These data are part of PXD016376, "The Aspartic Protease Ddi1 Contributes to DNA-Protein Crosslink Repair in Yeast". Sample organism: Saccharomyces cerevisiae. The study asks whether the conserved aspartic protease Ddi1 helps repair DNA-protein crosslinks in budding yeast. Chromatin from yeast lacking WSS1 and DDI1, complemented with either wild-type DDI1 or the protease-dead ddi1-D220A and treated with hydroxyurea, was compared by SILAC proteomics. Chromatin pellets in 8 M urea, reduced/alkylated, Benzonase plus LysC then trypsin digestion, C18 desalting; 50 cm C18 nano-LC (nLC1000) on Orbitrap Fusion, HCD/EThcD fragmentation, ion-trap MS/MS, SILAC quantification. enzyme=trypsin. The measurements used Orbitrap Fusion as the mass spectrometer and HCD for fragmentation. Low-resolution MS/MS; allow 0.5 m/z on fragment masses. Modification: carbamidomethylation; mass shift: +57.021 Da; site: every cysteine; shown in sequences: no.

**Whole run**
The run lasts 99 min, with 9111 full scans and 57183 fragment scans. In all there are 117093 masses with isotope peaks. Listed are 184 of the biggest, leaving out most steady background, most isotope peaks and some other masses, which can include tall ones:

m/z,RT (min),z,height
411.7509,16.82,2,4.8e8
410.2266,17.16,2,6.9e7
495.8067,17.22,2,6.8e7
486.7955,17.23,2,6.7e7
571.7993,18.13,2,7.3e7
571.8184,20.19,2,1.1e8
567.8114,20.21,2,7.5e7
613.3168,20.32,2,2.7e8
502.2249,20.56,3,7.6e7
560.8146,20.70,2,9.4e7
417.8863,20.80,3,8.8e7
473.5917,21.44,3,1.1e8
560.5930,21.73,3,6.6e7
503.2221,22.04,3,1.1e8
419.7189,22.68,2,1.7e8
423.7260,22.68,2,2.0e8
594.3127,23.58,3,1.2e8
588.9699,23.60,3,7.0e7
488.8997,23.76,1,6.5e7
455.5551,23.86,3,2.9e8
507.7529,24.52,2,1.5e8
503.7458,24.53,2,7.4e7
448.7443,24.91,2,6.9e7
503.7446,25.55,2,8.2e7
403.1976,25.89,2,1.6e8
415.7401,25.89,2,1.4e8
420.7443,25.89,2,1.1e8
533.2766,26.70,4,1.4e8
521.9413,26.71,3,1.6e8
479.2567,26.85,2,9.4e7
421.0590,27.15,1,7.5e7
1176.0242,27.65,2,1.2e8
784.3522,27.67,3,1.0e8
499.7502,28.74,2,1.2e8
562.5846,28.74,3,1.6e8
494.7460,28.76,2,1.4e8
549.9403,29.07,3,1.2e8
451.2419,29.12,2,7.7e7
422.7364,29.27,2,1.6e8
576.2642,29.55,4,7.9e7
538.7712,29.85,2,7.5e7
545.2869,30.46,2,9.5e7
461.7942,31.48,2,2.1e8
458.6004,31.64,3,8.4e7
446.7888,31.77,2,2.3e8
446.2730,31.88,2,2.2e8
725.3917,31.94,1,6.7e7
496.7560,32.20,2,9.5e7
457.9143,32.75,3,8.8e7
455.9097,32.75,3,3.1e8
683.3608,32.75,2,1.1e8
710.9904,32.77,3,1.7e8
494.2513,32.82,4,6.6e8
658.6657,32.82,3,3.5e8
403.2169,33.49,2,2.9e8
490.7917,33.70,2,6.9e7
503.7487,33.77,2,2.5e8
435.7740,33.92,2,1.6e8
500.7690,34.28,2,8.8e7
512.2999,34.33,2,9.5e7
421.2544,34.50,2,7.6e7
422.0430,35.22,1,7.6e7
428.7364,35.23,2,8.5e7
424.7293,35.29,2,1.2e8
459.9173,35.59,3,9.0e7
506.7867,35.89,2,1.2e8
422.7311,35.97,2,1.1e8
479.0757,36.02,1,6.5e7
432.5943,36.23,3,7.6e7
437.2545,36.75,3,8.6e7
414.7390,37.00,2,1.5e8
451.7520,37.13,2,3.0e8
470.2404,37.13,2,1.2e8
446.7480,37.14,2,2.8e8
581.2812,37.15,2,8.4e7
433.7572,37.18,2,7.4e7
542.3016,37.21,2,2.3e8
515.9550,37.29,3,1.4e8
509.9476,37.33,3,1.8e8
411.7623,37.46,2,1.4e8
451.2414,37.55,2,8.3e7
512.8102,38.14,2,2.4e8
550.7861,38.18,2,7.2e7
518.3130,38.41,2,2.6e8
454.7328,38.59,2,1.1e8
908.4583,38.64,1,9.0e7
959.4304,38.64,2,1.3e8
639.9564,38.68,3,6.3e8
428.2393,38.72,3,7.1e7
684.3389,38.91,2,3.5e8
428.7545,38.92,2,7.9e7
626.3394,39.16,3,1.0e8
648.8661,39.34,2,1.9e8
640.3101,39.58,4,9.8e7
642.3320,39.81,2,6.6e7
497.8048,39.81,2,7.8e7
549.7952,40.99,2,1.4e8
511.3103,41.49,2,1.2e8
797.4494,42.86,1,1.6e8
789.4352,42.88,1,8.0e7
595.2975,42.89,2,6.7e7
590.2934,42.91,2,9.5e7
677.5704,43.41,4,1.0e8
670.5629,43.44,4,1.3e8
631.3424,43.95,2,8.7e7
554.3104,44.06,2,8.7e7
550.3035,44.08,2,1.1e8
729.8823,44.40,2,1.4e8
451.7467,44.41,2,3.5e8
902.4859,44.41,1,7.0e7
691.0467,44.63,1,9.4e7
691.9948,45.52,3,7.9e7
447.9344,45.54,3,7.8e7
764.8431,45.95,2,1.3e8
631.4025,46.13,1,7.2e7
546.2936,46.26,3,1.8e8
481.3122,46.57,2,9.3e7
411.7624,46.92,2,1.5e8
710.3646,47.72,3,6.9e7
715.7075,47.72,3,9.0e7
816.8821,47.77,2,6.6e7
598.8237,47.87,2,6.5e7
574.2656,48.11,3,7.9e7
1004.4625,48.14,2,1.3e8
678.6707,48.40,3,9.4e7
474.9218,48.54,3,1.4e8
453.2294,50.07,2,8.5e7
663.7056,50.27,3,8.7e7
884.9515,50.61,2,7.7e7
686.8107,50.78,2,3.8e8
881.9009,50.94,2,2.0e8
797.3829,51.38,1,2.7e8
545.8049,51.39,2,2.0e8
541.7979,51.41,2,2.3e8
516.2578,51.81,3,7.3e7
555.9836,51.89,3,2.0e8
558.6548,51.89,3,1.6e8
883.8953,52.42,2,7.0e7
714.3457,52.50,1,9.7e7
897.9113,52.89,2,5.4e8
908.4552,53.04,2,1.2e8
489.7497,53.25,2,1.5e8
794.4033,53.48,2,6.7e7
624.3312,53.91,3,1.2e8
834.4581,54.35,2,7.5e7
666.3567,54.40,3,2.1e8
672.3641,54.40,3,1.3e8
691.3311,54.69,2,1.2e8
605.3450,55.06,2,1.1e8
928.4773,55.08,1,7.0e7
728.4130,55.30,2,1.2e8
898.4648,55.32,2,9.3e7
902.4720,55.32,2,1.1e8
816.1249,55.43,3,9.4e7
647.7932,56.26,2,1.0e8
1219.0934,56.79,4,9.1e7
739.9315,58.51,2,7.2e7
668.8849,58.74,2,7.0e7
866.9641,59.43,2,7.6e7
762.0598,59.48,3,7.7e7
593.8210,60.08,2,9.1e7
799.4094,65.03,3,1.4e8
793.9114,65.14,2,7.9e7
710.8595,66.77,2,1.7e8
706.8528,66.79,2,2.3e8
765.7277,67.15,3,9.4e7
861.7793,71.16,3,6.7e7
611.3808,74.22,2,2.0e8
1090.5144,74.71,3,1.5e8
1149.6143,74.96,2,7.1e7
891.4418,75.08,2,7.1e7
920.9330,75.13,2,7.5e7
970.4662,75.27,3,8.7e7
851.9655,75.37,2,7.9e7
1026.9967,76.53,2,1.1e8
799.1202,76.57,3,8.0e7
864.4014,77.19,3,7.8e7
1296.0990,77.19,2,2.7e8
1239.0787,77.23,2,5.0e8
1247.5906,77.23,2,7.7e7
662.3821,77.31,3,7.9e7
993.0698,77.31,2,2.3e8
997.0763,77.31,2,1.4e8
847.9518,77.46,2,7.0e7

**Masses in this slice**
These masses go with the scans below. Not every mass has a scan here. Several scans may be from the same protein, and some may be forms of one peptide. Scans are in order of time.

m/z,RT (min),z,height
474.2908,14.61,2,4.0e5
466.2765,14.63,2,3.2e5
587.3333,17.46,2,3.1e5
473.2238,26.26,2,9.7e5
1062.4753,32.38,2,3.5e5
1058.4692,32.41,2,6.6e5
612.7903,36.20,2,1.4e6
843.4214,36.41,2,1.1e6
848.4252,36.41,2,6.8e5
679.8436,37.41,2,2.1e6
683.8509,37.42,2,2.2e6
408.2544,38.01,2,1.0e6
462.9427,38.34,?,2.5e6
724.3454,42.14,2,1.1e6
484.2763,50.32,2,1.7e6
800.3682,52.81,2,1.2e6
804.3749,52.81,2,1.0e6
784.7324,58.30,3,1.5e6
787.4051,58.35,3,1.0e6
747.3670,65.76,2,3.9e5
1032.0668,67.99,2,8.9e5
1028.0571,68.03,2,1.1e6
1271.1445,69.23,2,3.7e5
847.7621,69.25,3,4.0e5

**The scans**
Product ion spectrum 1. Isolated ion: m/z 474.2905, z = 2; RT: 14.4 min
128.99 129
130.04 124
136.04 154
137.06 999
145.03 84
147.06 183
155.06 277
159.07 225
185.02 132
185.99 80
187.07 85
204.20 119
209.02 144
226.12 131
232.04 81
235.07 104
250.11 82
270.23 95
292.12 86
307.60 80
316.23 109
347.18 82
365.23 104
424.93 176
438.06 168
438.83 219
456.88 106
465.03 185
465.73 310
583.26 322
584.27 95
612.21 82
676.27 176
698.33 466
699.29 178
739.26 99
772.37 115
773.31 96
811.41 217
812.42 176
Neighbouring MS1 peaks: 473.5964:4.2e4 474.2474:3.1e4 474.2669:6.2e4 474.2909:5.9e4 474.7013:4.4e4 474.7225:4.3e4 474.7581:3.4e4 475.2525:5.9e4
Shortlist:
* K[+8.0142]ITEELAK[+8.0142] (confidence 99%)
Source protein: Clathrin heavy chain (CHC1, P22137)
Peak assignments:
y1-H2O	137.06
y1	155.06
y2-NH3	209.02
y2	226.12
b2	250.11
precursor-H2O²⁺	465.73
y6	698.33
y6+i	699.29
y7	811.41

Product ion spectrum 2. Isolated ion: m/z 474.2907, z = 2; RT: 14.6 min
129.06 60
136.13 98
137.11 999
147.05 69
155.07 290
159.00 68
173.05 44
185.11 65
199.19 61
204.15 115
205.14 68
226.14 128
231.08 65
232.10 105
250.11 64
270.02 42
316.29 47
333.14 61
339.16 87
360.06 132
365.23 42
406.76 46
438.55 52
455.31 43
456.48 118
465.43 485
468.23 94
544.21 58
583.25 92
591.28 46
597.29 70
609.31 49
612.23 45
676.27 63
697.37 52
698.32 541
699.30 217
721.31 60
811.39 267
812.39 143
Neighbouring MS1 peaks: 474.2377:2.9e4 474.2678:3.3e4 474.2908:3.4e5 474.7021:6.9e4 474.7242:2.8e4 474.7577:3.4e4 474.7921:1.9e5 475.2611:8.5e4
Same precursor as scan 1 and at about the same time. Recurring here: scan 1's b2, y1, y2, y6 and y7.
Shortlist:
* K[+8.0142]ITEELAK[+8.0142] (confidence 99%)
Source protein: Clathrin heavy chain (CHC1, P22137)
Peak assignments:
y1-H2O	137.11
y1	155.07
y2	226.14
b2-H2O	232.10
b2	250.11
b3-H2O	333.14
y3	339.16
precursor-H2O²⁺	465.43
y4	468.23
b5-H2O	591.28
y5	597.29
b5	609.31
y6	698.32
y6+i	699.30
y7	811.39
y7+i	812.39

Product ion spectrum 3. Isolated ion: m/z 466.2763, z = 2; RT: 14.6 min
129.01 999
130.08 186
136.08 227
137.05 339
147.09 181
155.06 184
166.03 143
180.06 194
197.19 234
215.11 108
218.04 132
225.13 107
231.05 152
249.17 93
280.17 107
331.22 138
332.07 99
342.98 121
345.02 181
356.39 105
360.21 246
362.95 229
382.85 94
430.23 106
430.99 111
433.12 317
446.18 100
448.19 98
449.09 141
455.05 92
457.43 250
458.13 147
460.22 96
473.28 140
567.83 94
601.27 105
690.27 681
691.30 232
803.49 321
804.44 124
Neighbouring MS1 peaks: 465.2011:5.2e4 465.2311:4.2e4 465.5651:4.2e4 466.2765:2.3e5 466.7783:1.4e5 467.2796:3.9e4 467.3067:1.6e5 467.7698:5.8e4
Shortlist:
* KITEELAK (confidence 99%)
Source protein: Clathrin heavy chain (CHC1, P22137)
Peak assignments:
y1-H2O	129.01
y1	147.09
y2	218.04
b2-NH3	225.13
y3	331.22
b3	342.98
precursor-H2O²⁺	457.43
y4	460.22
b5	601.27
y6	690.27
y6+i	691.30
y7	803.49
y7+i	804.44

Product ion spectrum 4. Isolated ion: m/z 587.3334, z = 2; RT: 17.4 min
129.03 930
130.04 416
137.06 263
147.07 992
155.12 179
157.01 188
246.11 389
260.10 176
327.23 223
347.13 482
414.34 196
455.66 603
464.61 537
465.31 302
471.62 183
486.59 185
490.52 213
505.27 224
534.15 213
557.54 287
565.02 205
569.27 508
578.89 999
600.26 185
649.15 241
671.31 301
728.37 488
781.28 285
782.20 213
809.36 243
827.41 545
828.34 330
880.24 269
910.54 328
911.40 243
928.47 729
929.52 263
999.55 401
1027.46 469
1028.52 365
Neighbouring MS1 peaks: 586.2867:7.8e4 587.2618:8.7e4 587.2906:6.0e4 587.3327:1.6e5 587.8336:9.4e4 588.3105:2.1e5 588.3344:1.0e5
Shortlist:
* RISGGEAGVTVK (confidence 99%)
Source protein: Protein SSD1 (SSD1, P24276)
Peak assignments:
a1	129.03
y1	147.07
y2	246.11
y3	347.13
b4 or b9²⁺	414.34
b6	600.26
b7	671.31
b8	728.37
b9-H2O	809.36
b9	827.41
b9+i	828.34
b10	928.47
b10+i	929.52
b11	1027.46
b11+i	1028.52

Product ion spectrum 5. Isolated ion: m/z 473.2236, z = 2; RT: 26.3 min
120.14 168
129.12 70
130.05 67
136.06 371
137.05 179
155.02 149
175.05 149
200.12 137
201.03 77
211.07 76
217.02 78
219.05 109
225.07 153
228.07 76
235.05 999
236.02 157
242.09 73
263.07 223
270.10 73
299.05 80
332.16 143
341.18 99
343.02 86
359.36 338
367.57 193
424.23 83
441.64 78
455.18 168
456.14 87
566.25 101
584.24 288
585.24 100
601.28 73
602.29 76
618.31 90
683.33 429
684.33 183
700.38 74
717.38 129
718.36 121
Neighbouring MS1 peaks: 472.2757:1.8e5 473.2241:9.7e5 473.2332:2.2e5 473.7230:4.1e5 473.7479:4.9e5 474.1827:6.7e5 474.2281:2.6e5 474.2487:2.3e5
Shortlist:
* DFVENADK[+8.0142] (confidence 99%)
Source protein: Protein SSD1 (SSD1, P24276)
Peak assignments:
immonium F	120.14
y1	155.02
y4²⁺	228.07
a2	235.05
b2	263.07
y2	270.10
y3	341.18
y4	455.18
y5-H2O	566.25
y5	584.24
y5+i	585.24
y6	683.33
y6+i	684.33

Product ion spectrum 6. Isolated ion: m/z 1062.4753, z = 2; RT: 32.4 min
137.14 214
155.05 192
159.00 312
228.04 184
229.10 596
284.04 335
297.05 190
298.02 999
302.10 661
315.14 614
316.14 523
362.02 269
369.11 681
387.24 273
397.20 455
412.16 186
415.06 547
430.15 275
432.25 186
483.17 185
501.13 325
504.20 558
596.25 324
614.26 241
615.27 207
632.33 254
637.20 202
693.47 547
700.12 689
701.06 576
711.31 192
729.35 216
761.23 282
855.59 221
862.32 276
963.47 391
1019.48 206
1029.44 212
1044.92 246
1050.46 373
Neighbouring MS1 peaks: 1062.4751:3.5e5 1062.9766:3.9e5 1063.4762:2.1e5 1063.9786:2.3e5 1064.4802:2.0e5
Shortlist:
* IDSVQADSGSNSTTEQSDFK[+8.0142] (confidence 99%)
Source protein: Protein SSD1 (SSD1, P24276)
Peak assignments:
y1-H2O	137.14
y1	155.05
b2	229.10
y2-H2O	284.04
b3-H2O	298.02
y2	302.10
a4	387.24
b4-H2O	397.20
b4	415.06
y4	504.20
b6-H2O	596.25
b6	614.26
y5	632.33
b7-H2O	711.31
b7	729.35
y6	761.23
y16²⁺ or b9-H2O	855.59
y7	862.32
y8	963.47
y9	1050.46

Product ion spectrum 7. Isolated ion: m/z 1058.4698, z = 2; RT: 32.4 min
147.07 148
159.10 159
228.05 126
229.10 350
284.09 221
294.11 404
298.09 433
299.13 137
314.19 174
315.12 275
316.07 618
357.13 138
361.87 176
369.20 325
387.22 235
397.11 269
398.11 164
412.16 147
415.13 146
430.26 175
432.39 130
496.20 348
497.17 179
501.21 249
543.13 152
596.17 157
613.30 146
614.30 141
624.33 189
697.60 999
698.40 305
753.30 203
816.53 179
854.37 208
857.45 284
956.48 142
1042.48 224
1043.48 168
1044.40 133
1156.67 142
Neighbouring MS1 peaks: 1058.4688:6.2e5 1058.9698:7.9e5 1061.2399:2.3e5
Compared with scan 6, the neutral mass is about 8.01 Da lighter. Recurring here: that scan's b2, b4 and b6. Moved by the same mass: scan 6's y1 to 147.07, y2 to 294.11, y4 to 496.20, y5 to 624.33, y6 to 753.30.
Shortlist:
* IDSVQADSGSNSTTEQSDFK (confidence 99%)
Source protein: Protein SSD1 (SSD1, P24276)
Peak assignments:
y1	147.07
b2	229.10
y2	294.11
b3-H2O	298.09
b3	316.07
a4	387.22
b4-H2O	397.11
b4	415.13
y4	496.20
b5	543.13
y11-H2O²⁺	613.30
b6	614.30
y5	624.33
y6	753.30
y7	854.37
y9	1042.48
y9+i	1043.48

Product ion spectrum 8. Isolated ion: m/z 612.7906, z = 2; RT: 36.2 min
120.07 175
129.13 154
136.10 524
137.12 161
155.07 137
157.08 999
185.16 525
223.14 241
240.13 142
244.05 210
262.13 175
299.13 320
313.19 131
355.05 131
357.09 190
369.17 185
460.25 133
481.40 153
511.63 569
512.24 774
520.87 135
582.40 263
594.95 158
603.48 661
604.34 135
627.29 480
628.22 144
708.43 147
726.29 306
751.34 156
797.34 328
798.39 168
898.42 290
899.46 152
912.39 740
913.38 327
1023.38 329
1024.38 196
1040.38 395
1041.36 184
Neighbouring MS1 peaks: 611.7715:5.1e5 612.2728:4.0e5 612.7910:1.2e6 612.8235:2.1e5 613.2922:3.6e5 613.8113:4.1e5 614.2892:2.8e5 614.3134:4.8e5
Shortlist:
* ALQDAVDSYDK (confidence 99%)
Source protein: Clathrin heavy chain (CHC1, P22137)
Peak assignments:
y1-H2O	129.13
immonium Y	136.10
a2	157.08
b2	185.16
y2-H2O	244.05
y2	262.13
b3	313.19
y4	512.24
y9²⁺	520.87
precursor-H2O²⁺	603.48
y5	627.29
y5+i	628.22
y6	726.29
y7	797.34
y7+i	798.39
y8	912.39
y8+i	913.38
y9-NH3	1023.38
y9-NH3+i	1024.38
y9	1040.38
y9+i	1041.36

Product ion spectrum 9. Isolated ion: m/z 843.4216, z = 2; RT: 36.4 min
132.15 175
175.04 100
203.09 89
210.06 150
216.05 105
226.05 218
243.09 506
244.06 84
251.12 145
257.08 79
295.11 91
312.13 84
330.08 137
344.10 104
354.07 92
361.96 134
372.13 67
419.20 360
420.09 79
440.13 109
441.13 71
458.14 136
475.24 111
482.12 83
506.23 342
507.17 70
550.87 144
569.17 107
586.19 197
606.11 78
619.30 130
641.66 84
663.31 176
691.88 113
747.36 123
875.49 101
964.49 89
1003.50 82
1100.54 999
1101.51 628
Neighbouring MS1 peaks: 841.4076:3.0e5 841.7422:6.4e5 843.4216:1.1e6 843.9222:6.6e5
Shortlist:
* NQSQQPQQQLSPFR (confidence 99%)
Source protein: Protein SSD1 (SSD1, P24276)
Peak assignments:
y1	175.04
b2-NH3	226.05
b2	243.09
b3-H2O	312.13
b3	330.08
y3	419.20
y3+i	420.09
b4-H2O	440.13
b4	458.14
y4	506.23
y4+i	507.17
y9²⁺	550.87
b5-NH3	569.17
b5	586.19
y5	619.30
y6	747.36
y7	875.49
y8	1003.50
y9	1100.54
y9+i	1101.51

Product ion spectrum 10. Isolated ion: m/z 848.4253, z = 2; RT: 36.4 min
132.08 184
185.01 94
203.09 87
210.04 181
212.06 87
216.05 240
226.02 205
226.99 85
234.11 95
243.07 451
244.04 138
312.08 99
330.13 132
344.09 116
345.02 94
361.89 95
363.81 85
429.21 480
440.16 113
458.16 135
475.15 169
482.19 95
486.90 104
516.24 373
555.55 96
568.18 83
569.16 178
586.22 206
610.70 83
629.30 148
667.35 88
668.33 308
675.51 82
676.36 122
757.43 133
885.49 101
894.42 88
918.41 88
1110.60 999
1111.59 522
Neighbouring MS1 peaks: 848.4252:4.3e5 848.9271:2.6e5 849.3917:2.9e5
Compared with scan 9, this peptide measures about 10.01 Da heavier. Shared peaks include scan 9's b2, b3, b4 and b5. Shifted by that mass: that scan's y1 to 185.01, y3 to 429.21, y4 to 516.24, y5 to 629.30, y6 to 757.43.
Shortlist:
* NQSQQPQQQLSPFR[+10.0083] (confidence 99%)
Source protein: Protein SSD1 (SSD1, P24276)
Peak assignments:
y1	185.01
b2-NH3	226.02
b2	243.07
b3-H2O	312.08
b3	330.13
y3	429.21
b4-H2O	440.16
b4	458.16
y4	516.24
b5-H2O	568.18
b5-NH3	569.16
b5	586.22
y5	629.30
y6	757.43
y7	885.49
y9	1110.60
y9+i	1111.59

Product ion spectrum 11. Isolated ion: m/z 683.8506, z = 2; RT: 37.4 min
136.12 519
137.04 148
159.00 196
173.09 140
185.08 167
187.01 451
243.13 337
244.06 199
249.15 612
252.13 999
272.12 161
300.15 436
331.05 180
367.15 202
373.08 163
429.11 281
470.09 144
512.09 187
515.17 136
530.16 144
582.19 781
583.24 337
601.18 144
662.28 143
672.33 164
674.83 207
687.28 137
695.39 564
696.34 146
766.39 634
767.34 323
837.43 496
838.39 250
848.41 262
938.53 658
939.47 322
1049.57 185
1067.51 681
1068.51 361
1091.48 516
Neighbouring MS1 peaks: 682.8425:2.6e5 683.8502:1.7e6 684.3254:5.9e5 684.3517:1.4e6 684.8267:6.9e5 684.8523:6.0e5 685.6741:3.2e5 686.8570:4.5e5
Shortlist:
* DAIETAAISQDPK[+8.0142] (confidence 99%)
Source protein: Clathrin heavy chain (CHC1, P22137)
Peak assignments:
a2	159.00
b2	187.01
y2	252.13
a3	272.12
b3	300.15
y3	367.15
b4	429.11
b5-H2O	512.09
b5	530.16
y5	582.19
y5+i	583.24
b6	601.18
b7	672.33
precursor-H2O²⁺	674.83
y6	695.39
y6+i	696.34
y7	766.39
y7+i	767.34
y8	837.43
y8+i	838.39
y9	938.53
y9+i	939.47
y10-H2O	1049.57
y10	1067.51
y10+i	1068.51

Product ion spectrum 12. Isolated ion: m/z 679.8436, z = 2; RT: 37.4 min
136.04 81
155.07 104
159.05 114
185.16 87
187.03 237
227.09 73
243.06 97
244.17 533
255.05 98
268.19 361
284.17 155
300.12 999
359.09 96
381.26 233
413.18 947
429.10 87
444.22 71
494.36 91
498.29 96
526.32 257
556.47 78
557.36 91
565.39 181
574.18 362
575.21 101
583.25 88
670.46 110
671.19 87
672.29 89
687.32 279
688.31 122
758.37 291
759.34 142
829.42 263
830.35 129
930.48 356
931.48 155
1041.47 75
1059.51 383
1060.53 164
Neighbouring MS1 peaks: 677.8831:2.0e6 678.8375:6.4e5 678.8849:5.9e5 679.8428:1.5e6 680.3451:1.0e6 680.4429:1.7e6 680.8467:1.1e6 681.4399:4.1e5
Compared with scan 11, this peptide measures about 8.01 Da lighter. Shared peaks include that scan's b2, b3, b4 and b7. Shifted by that mass: that scan's y2 to 244.17, y3 to 359.09, y5 to 574.18, y6 to 687.32, y7 to 758.37.
Shortlist:
* DAIETAAISQDPK (confidence 99%)
Source protein: Clathrin heavy chain (CHC1, P22137)
Peak assignments:
a2	159.05
b2	187.03
y2-NH3	227.09
y2	244.17
b3	300.12
y3	359.09
b4	429.10
y5	574.18
y5+i	575.21
b6-H2O	583.25
b7	672.29
y6	687.32
y6+i	688.31
y7	758.37
y7+i	759.34
y8	829.42
y8+i	830.35
y9	930.48
y9+i	931.48
y10-H2O	1041.47
y10	1059.51
y10+i	1060.53

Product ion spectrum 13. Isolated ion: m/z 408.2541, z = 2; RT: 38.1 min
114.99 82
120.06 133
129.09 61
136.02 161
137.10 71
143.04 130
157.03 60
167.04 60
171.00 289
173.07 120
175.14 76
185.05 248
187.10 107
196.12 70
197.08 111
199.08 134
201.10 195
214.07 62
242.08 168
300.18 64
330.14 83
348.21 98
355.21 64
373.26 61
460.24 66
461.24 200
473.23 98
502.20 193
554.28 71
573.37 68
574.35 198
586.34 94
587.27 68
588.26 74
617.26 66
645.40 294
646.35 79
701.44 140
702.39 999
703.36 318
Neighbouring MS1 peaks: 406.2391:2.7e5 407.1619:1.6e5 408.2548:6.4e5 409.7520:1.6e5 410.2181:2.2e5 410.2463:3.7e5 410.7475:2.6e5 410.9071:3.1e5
Shortlist:
* IGALLYR[+10.0083] (confidence 99%)
Source protein: Clathrin heavy chain (CHC1, P22137)
Peak assignments:
immonium Y	136.02
a2	143.04
y1-H2O	167.04
b2	171.00
y1	185.05
a3	214.07
b3	242.08
y2-H2O	330.14
y2	348.21
b4	355.21
y3	461.24
y4	574.35
y5	645.40
y5+i	646.35
y6	702.39
y6+i	703.36

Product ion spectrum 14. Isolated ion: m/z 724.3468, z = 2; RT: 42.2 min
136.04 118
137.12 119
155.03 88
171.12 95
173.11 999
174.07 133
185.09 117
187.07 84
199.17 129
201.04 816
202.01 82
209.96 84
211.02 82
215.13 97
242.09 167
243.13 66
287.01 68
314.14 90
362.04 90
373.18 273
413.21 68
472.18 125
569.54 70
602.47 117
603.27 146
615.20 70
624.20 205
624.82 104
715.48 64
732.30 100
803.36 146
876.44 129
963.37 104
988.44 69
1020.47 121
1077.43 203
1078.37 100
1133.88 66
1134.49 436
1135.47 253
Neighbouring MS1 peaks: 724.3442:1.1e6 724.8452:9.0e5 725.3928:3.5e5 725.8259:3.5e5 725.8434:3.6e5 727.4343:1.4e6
Shortlist: unassigned

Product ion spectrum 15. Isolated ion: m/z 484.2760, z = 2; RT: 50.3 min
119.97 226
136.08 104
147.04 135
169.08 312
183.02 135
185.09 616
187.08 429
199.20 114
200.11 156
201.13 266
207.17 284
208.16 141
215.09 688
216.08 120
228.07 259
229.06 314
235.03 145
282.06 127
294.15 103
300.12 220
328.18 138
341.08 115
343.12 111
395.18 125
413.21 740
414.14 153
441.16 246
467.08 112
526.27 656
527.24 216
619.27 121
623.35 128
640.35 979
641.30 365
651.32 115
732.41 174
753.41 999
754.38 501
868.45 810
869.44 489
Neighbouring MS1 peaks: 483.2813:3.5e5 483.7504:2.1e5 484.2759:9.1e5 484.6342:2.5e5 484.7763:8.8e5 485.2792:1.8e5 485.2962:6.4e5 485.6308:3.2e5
Shortlist:
* VDLNILDR[+10.0083] (confidence 99%)
Source protein: Protein SSD1 (SSD1, P24276)
Peak assignments:
y1	185.09
a2	187.08
b2	215.09
y2-H2O	282.06
y2 or a3	300.12
b3	328.18
y3-H2O	395.18
y3	413.21
y3+i	414.14
y4	526.27
y4+i	527.24
y5-NH3	623.35
y5	640.35
y5+i	641.30
b6-NH3	651.32
y6	753.41
y6+i	754.38
y7	868.45
y7+i	869.44

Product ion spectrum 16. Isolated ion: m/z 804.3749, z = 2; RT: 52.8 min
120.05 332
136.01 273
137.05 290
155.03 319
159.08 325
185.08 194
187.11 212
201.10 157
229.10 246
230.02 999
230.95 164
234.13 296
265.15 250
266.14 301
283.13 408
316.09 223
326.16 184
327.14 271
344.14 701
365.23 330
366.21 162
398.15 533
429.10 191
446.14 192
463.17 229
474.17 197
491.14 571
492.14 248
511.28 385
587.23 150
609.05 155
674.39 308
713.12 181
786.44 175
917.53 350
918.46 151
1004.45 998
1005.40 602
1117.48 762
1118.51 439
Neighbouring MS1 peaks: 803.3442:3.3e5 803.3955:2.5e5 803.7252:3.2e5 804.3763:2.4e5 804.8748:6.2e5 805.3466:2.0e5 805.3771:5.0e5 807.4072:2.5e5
Shortlist:
* DNNFLSNEYLDQK[+8.0142] (confidence 99%)
Source protein: Protein SSD1 (SSD1, P24276)
Peak assignments:
immonium F	120.05
immonium Y	136.01
y1-H2O	137.05
y1	155.03
b2	230.02
y2-H2O	265.15
y2-NH3	266.14
y2	283.13
a3	316.09
b3-H2O	326.16
b3-NH3	327.14
b3	344.14
y3	398.15
a4	463.17
b4-NH3	474.17
b4	491.14
b4+i	492.14
y4	511.28
b5-NH3	587.23
y5	674.39
y7	917.53
y7+i	918.46
y8	1004.45
y8+i	1005.40
y9	1117.48
y9+i	1118.51

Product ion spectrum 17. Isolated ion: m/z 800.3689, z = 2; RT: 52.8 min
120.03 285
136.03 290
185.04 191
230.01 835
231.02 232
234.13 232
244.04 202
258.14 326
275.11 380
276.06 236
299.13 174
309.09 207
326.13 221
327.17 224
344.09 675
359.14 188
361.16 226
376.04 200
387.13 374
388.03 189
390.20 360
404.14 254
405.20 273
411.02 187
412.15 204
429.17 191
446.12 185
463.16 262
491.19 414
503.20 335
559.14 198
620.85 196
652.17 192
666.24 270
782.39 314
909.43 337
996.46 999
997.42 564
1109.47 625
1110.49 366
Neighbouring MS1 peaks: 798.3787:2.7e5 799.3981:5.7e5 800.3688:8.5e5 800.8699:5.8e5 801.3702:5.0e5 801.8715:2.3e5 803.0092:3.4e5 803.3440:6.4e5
Compared with scan 16, this peptide measures about 8.01 Da lighter. Recurring here: scan 16's b2, b3 and b4. Moved by the same mass: scan 16's y2 to 275.11, y3 to 390.20, y4 to 503.20, y5 to 666.24, y7 to 909.43.
Shortlist:
* DNNFLSNEYLDQK (confidence 99%)
Source protein: Protein SSD1 (SSD1, P24276)
Peak assignments:
immonium F	120.03
immonium Y	136.03
b2	230.01
y2-NH3	258.14
y2	275.11
b3-H2O	326.13
b3-NH3	327.17
b3	344.09
y3	390.20
y7-H2O²⁺	446.12
a4	463.16
b4	491.19
y4	503.20
y5	666.24
y7	909.43
y8	996.46
y8+i	997.42
y9	1109.47
y9+i	1110.49

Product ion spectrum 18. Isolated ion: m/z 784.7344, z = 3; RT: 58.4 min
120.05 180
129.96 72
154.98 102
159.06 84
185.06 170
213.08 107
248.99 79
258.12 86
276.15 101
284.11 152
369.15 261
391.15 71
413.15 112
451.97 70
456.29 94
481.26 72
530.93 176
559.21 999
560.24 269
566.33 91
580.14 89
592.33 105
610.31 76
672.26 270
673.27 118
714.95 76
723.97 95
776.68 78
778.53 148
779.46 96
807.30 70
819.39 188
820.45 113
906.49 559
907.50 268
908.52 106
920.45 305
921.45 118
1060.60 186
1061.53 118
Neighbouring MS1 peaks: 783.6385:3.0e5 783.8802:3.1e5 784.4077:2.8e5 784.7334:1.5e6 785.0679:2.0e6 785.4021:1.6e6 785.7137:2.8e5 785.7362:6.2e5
Shortlist:
* VLELHWQPGVDSATFIPADEK (confidence 99%)
Source protein: Protein SSD1 (SSD1, P24276)
Peak assignments:
immonium F	120.05
immonium W	159.06
a2	185.06
b2	213.08
y2-H2O	258.12
y2	276.15
y3	391.15
b9²⁺ or y10-H2O²⁺	530.93
y5	559.21
y5+i	560.24
b10²⁺	580.14
b5	592.33
y6	672.26
y6+i	673.27
y14-H2O²⁺	714.95
y14²⁺	723.97
y7	819.39
y7+i	820.45
b7	906.49
b7+i	907.50
y8	920.45
y8+i	921.45
b9	1060.60
b9+i	1061.53

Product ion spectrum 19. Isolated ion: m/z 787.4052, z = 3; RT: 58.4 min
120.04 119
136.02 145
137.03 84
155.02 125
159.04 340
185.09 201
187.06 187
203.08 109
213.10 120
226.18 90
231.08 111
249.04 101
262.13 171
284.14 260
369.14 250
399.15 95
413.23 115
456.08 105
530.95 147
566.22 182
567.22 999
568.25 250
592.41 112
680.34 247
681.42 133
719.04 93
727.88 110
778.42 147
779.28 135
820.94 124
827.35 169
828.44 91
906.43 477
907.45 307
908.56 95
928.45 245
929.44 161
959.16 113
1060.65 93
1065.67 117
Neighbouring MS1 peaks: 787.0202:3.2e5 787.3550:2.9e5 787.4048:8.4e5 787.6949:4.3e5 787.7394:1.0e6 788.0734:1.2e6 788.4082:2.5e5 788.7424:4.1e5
Against scan 18, the neutral mass is about 8.01 Da heavier. The peaks in common include that scan's b2, b7 and b9. Shifted by that mass: scan 18's y2 to 284.14, y3 to 399.15, y5 to 567.22, y6 to 680.34, y7 to 827.35.
Shortlist:
* VLELHWQPGVDSATFIPADEK[+8.0142] (confidence 99%)
Source protein: Protein SSD1 (SSD1, P24276)
Peak assignments:
immonium F	120.04
y1	155.02
immonium W	159.04
a2	185.09
b2	213.10
y2	284.14
y3	399.15
b9²⁺	530.95
y5	567.22
y5+i	568.25
b5 or y11-H2O²⁺	592.41
y6	680.34
y14²⁺	727.88
b6	778.42
y7	827.35
y7+i	828.44
b7	906.43
b7+i	907.45
y8	928.45
y8+i	929.44
b9	1060.65
y19-H2O²⁺	1065.67

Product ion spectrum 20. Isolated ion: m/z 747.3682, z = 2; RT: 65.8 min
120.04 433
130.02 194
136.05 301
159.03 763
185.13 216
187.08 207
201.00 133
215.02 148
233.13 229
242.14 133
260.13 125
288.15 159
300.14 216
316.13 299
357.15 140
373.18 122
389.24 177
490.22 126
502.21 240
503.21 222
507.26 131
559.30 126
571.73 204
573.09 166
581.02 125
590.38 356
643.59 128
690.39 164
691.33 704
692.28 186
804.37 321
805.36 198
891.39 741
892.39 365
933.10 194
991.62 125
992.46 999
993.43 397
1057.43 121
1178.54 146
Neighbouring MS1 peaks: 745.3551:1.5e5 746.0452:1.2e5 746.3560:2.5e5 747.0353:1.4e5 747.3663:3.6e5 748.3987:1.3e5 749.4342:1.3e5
Shortlist:
* SDIWTSITSNFGR[+10.0083] (confidence 99%)
Source protein: Synchronized import protein 1 (SYO1, Q07395)
Peak assignments:
immonium F	120.04
immonium W	159.03
y1	185.13
y2	242.14
a3	288.15
b3	316.13
y3	389.24
b4	502.21
y4	503.21
y10-H2O²⁺	581.02
y5	590.38
b6	690.39
y6	691.33
y6+i	692.28
y7	804.37
y7+i	805.36
y8	891.39
y8+i	892.39
y9	992.46
y9+i	993.43
y10	1178.54

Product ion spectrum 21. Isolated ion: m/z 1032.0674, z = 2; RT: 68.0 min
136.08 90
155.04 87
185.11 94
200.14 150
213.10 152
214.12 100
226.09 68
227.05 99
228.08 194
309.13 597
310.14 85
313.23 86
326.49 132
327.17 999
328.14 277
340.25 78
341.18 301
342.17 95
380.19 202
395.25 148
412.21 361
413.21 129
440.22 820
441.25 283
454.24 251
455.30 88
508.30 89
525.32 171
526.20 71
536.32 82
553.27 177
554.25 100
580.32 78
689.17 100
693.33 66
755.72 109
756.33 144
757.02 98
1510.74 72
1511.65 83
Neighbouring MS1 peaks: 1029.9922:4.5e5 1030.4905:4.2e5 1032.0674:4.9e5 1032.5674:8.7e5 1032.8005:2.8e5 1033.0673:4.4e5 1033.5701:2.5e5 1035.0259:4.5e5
Shortlist:
* LVNLLPQSFNDELSLAPGK[+8.0142] (confidence 99%)
Source protein: Protein SSD1 (SSD1, P24276)
Peak assignments:
y1	155.04
a2	185.11
b2	213.10
y3	309.13
b3	327.17
y4	380.19
a4	412.21
b4	440.22
b4+i	441.25
a5	525.32
b5-NH3	536.32
b5	553.27
y6	580.32
y7	693.33
y14²⁺	756.33
y14	1510.74
y14+i	1511.65

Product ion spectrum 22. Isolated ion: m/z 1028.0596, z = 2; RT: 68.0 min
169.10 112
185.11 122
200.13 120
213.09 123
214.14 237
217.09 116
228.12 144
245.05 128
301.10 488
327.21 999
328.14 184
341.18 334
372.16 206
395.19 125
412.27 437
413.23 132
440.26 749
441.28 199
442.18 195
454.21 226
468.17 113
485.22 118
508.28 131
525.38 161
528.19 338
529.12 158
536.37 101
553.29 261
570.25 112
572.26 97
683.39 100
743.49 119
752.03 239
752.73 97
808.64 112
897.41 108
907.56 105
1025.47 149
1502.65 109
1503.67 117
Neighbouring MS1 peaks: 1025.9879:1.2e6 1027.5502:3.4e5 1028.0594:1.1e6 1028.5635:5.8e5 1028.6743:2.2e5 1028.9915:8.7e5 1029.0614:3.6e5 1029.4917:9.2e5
Compared with scan 21, this peptide measures about 8.02 Da lighter. The peaks in common include scan 21's b2, b3, b4 and b5. Shifted by that mass, divided by the ion's charge: scan 21's y3 to 301.10, y4 to 372.16, y6 to 572.26, y14 to 1502.65, y14²⁺ to 752.03.
Shortlist:
* LVNLLPQSFNDELSLAPGK (confidence 90%)
Source protein: Protein SSD1 (SSD1, P24276)
Peak assignments:
a2	185.11
b2	213.09
y3	301.10
b3	327.21
y4	372.16
a4	412.27
b4	440.26
b4+i	441.28
y5-NH3	468.17
y5	485.22
a5	525.38
b5-NH3	536.37
b5	553.29
y6	572.26
y14²⁺	752.03
y15²⁺	808.64
y10-H2O	1025.47
y14	1502.65
y14+i	1503.67

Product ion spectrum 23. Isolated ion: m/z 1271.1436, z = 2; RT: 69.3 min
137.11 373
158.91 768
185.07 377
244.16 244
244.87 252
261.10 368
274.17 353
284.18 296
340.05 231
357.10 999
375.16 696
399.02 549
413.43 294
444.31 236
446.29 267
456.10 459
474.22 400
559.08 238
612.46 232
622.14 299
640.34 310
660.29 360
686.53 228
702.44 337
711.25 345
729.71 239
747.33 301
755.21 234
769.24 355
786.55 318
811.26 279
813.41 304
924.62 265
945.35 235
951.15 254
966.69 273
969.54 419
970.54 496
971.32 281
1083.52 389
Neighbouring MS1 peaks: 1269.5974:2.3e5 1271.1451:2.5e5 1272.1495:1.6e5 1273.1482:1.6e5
Shortlist:
* STWVGESTISPSNILSLEQLDEK[+8.0142] (confidence 90%)
Source protein: Protein SSD1 (SSD1, P24276)
Peak assignments:
y1-H2O	137.11
immonium W	158.91
y2	284.18
b3-H2O	357.10
b3	375.16
a4	446.29
b4	474.22
y5	640.34
b6	660.29
b7	747.33
y6	769.24
y8	969.54

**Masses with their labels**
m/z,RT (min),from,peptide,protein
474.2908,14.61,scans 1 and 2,K[+8.0142]ITEELAK[+8.0142],CHC1
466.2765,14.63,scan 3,KITEELAK,CHC1
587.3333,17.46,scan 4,RISGGEAGVTVK,SSD1
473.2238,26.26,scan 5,DFVENADK[+8.0142],SSD1
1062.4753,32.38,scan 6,IDSVQADSGSNSTTEQSDFK[+8.0142],SSD1
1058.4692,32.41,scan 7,IDSVQADSGSNSTTEQSDFK,SSD1
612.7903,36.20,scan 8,ALQDAVDSYDK,CHC1
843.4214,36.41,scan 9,NQSQQPQQQLSPFR,SSD1
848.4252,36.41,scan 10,NQSQQPQQQLSPFR[+10.0083],SSD1
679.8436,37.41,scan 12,DAIETAAISQDPK,CHC1
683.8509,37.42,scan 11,DAIETAAISQDPK[+8.0142],CHC1
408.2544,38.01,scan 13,IGALLYR[+10.0083],CHC1
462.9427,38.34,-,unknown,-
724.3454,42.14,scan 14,unknown,-
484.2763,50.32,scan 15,VDLNILDR[+10.0083],SSD1
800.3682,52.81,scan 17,DNNFLSNEYLDQK,SSD1
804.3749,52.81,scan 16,DNNFLSNEYLDQK[+8.0142],SSD1
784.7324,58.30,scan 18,VLELHWQPGVDSATFIPADEK,SSD1
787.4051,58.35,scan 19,VLELHWQPGVDSATFIPADEK[+8.0142],SSD1
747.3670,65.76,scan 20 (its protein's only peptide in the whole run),SDIWTSITSNFGR[+10.0083],SYO1 (rests on one peptide)
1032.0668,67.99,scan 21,LVNLLPQSFNDELSLAPGK[+8.0142],SSD1
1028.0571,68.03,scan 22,LVNLLPQSFNDELSLAPGK,SSD1
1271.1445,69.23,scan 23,STWVGESTISPSNILSLEQLDEK[+8.0142],SSD1
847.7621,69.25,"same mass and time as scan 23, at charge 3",STWVGESTISPSNILSLEQLDEK[+8.0142],SSD1

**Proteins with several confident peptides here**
- Scans 1, 2, 3, 8, 11, 12 and 13: 4 peptides of Clathrin heavy chain (CHC1, P22137). These scans cover residues 1485-1495, 1516-1522, 1542-1554 and 1618-1625 of its 1653 residues.
- Scans 4, 5, 6, 7, 9, 10, 15, 16, 17, 18, 19, 21, 22 and 23: 9 peptides of Protein SSD1 (SSD1, P24276). These scans cover residues 181-212, 276-289, 604-611, 655-667, 760-778, 798-820, 869-876 and 1111-1131 of its 1250 residues.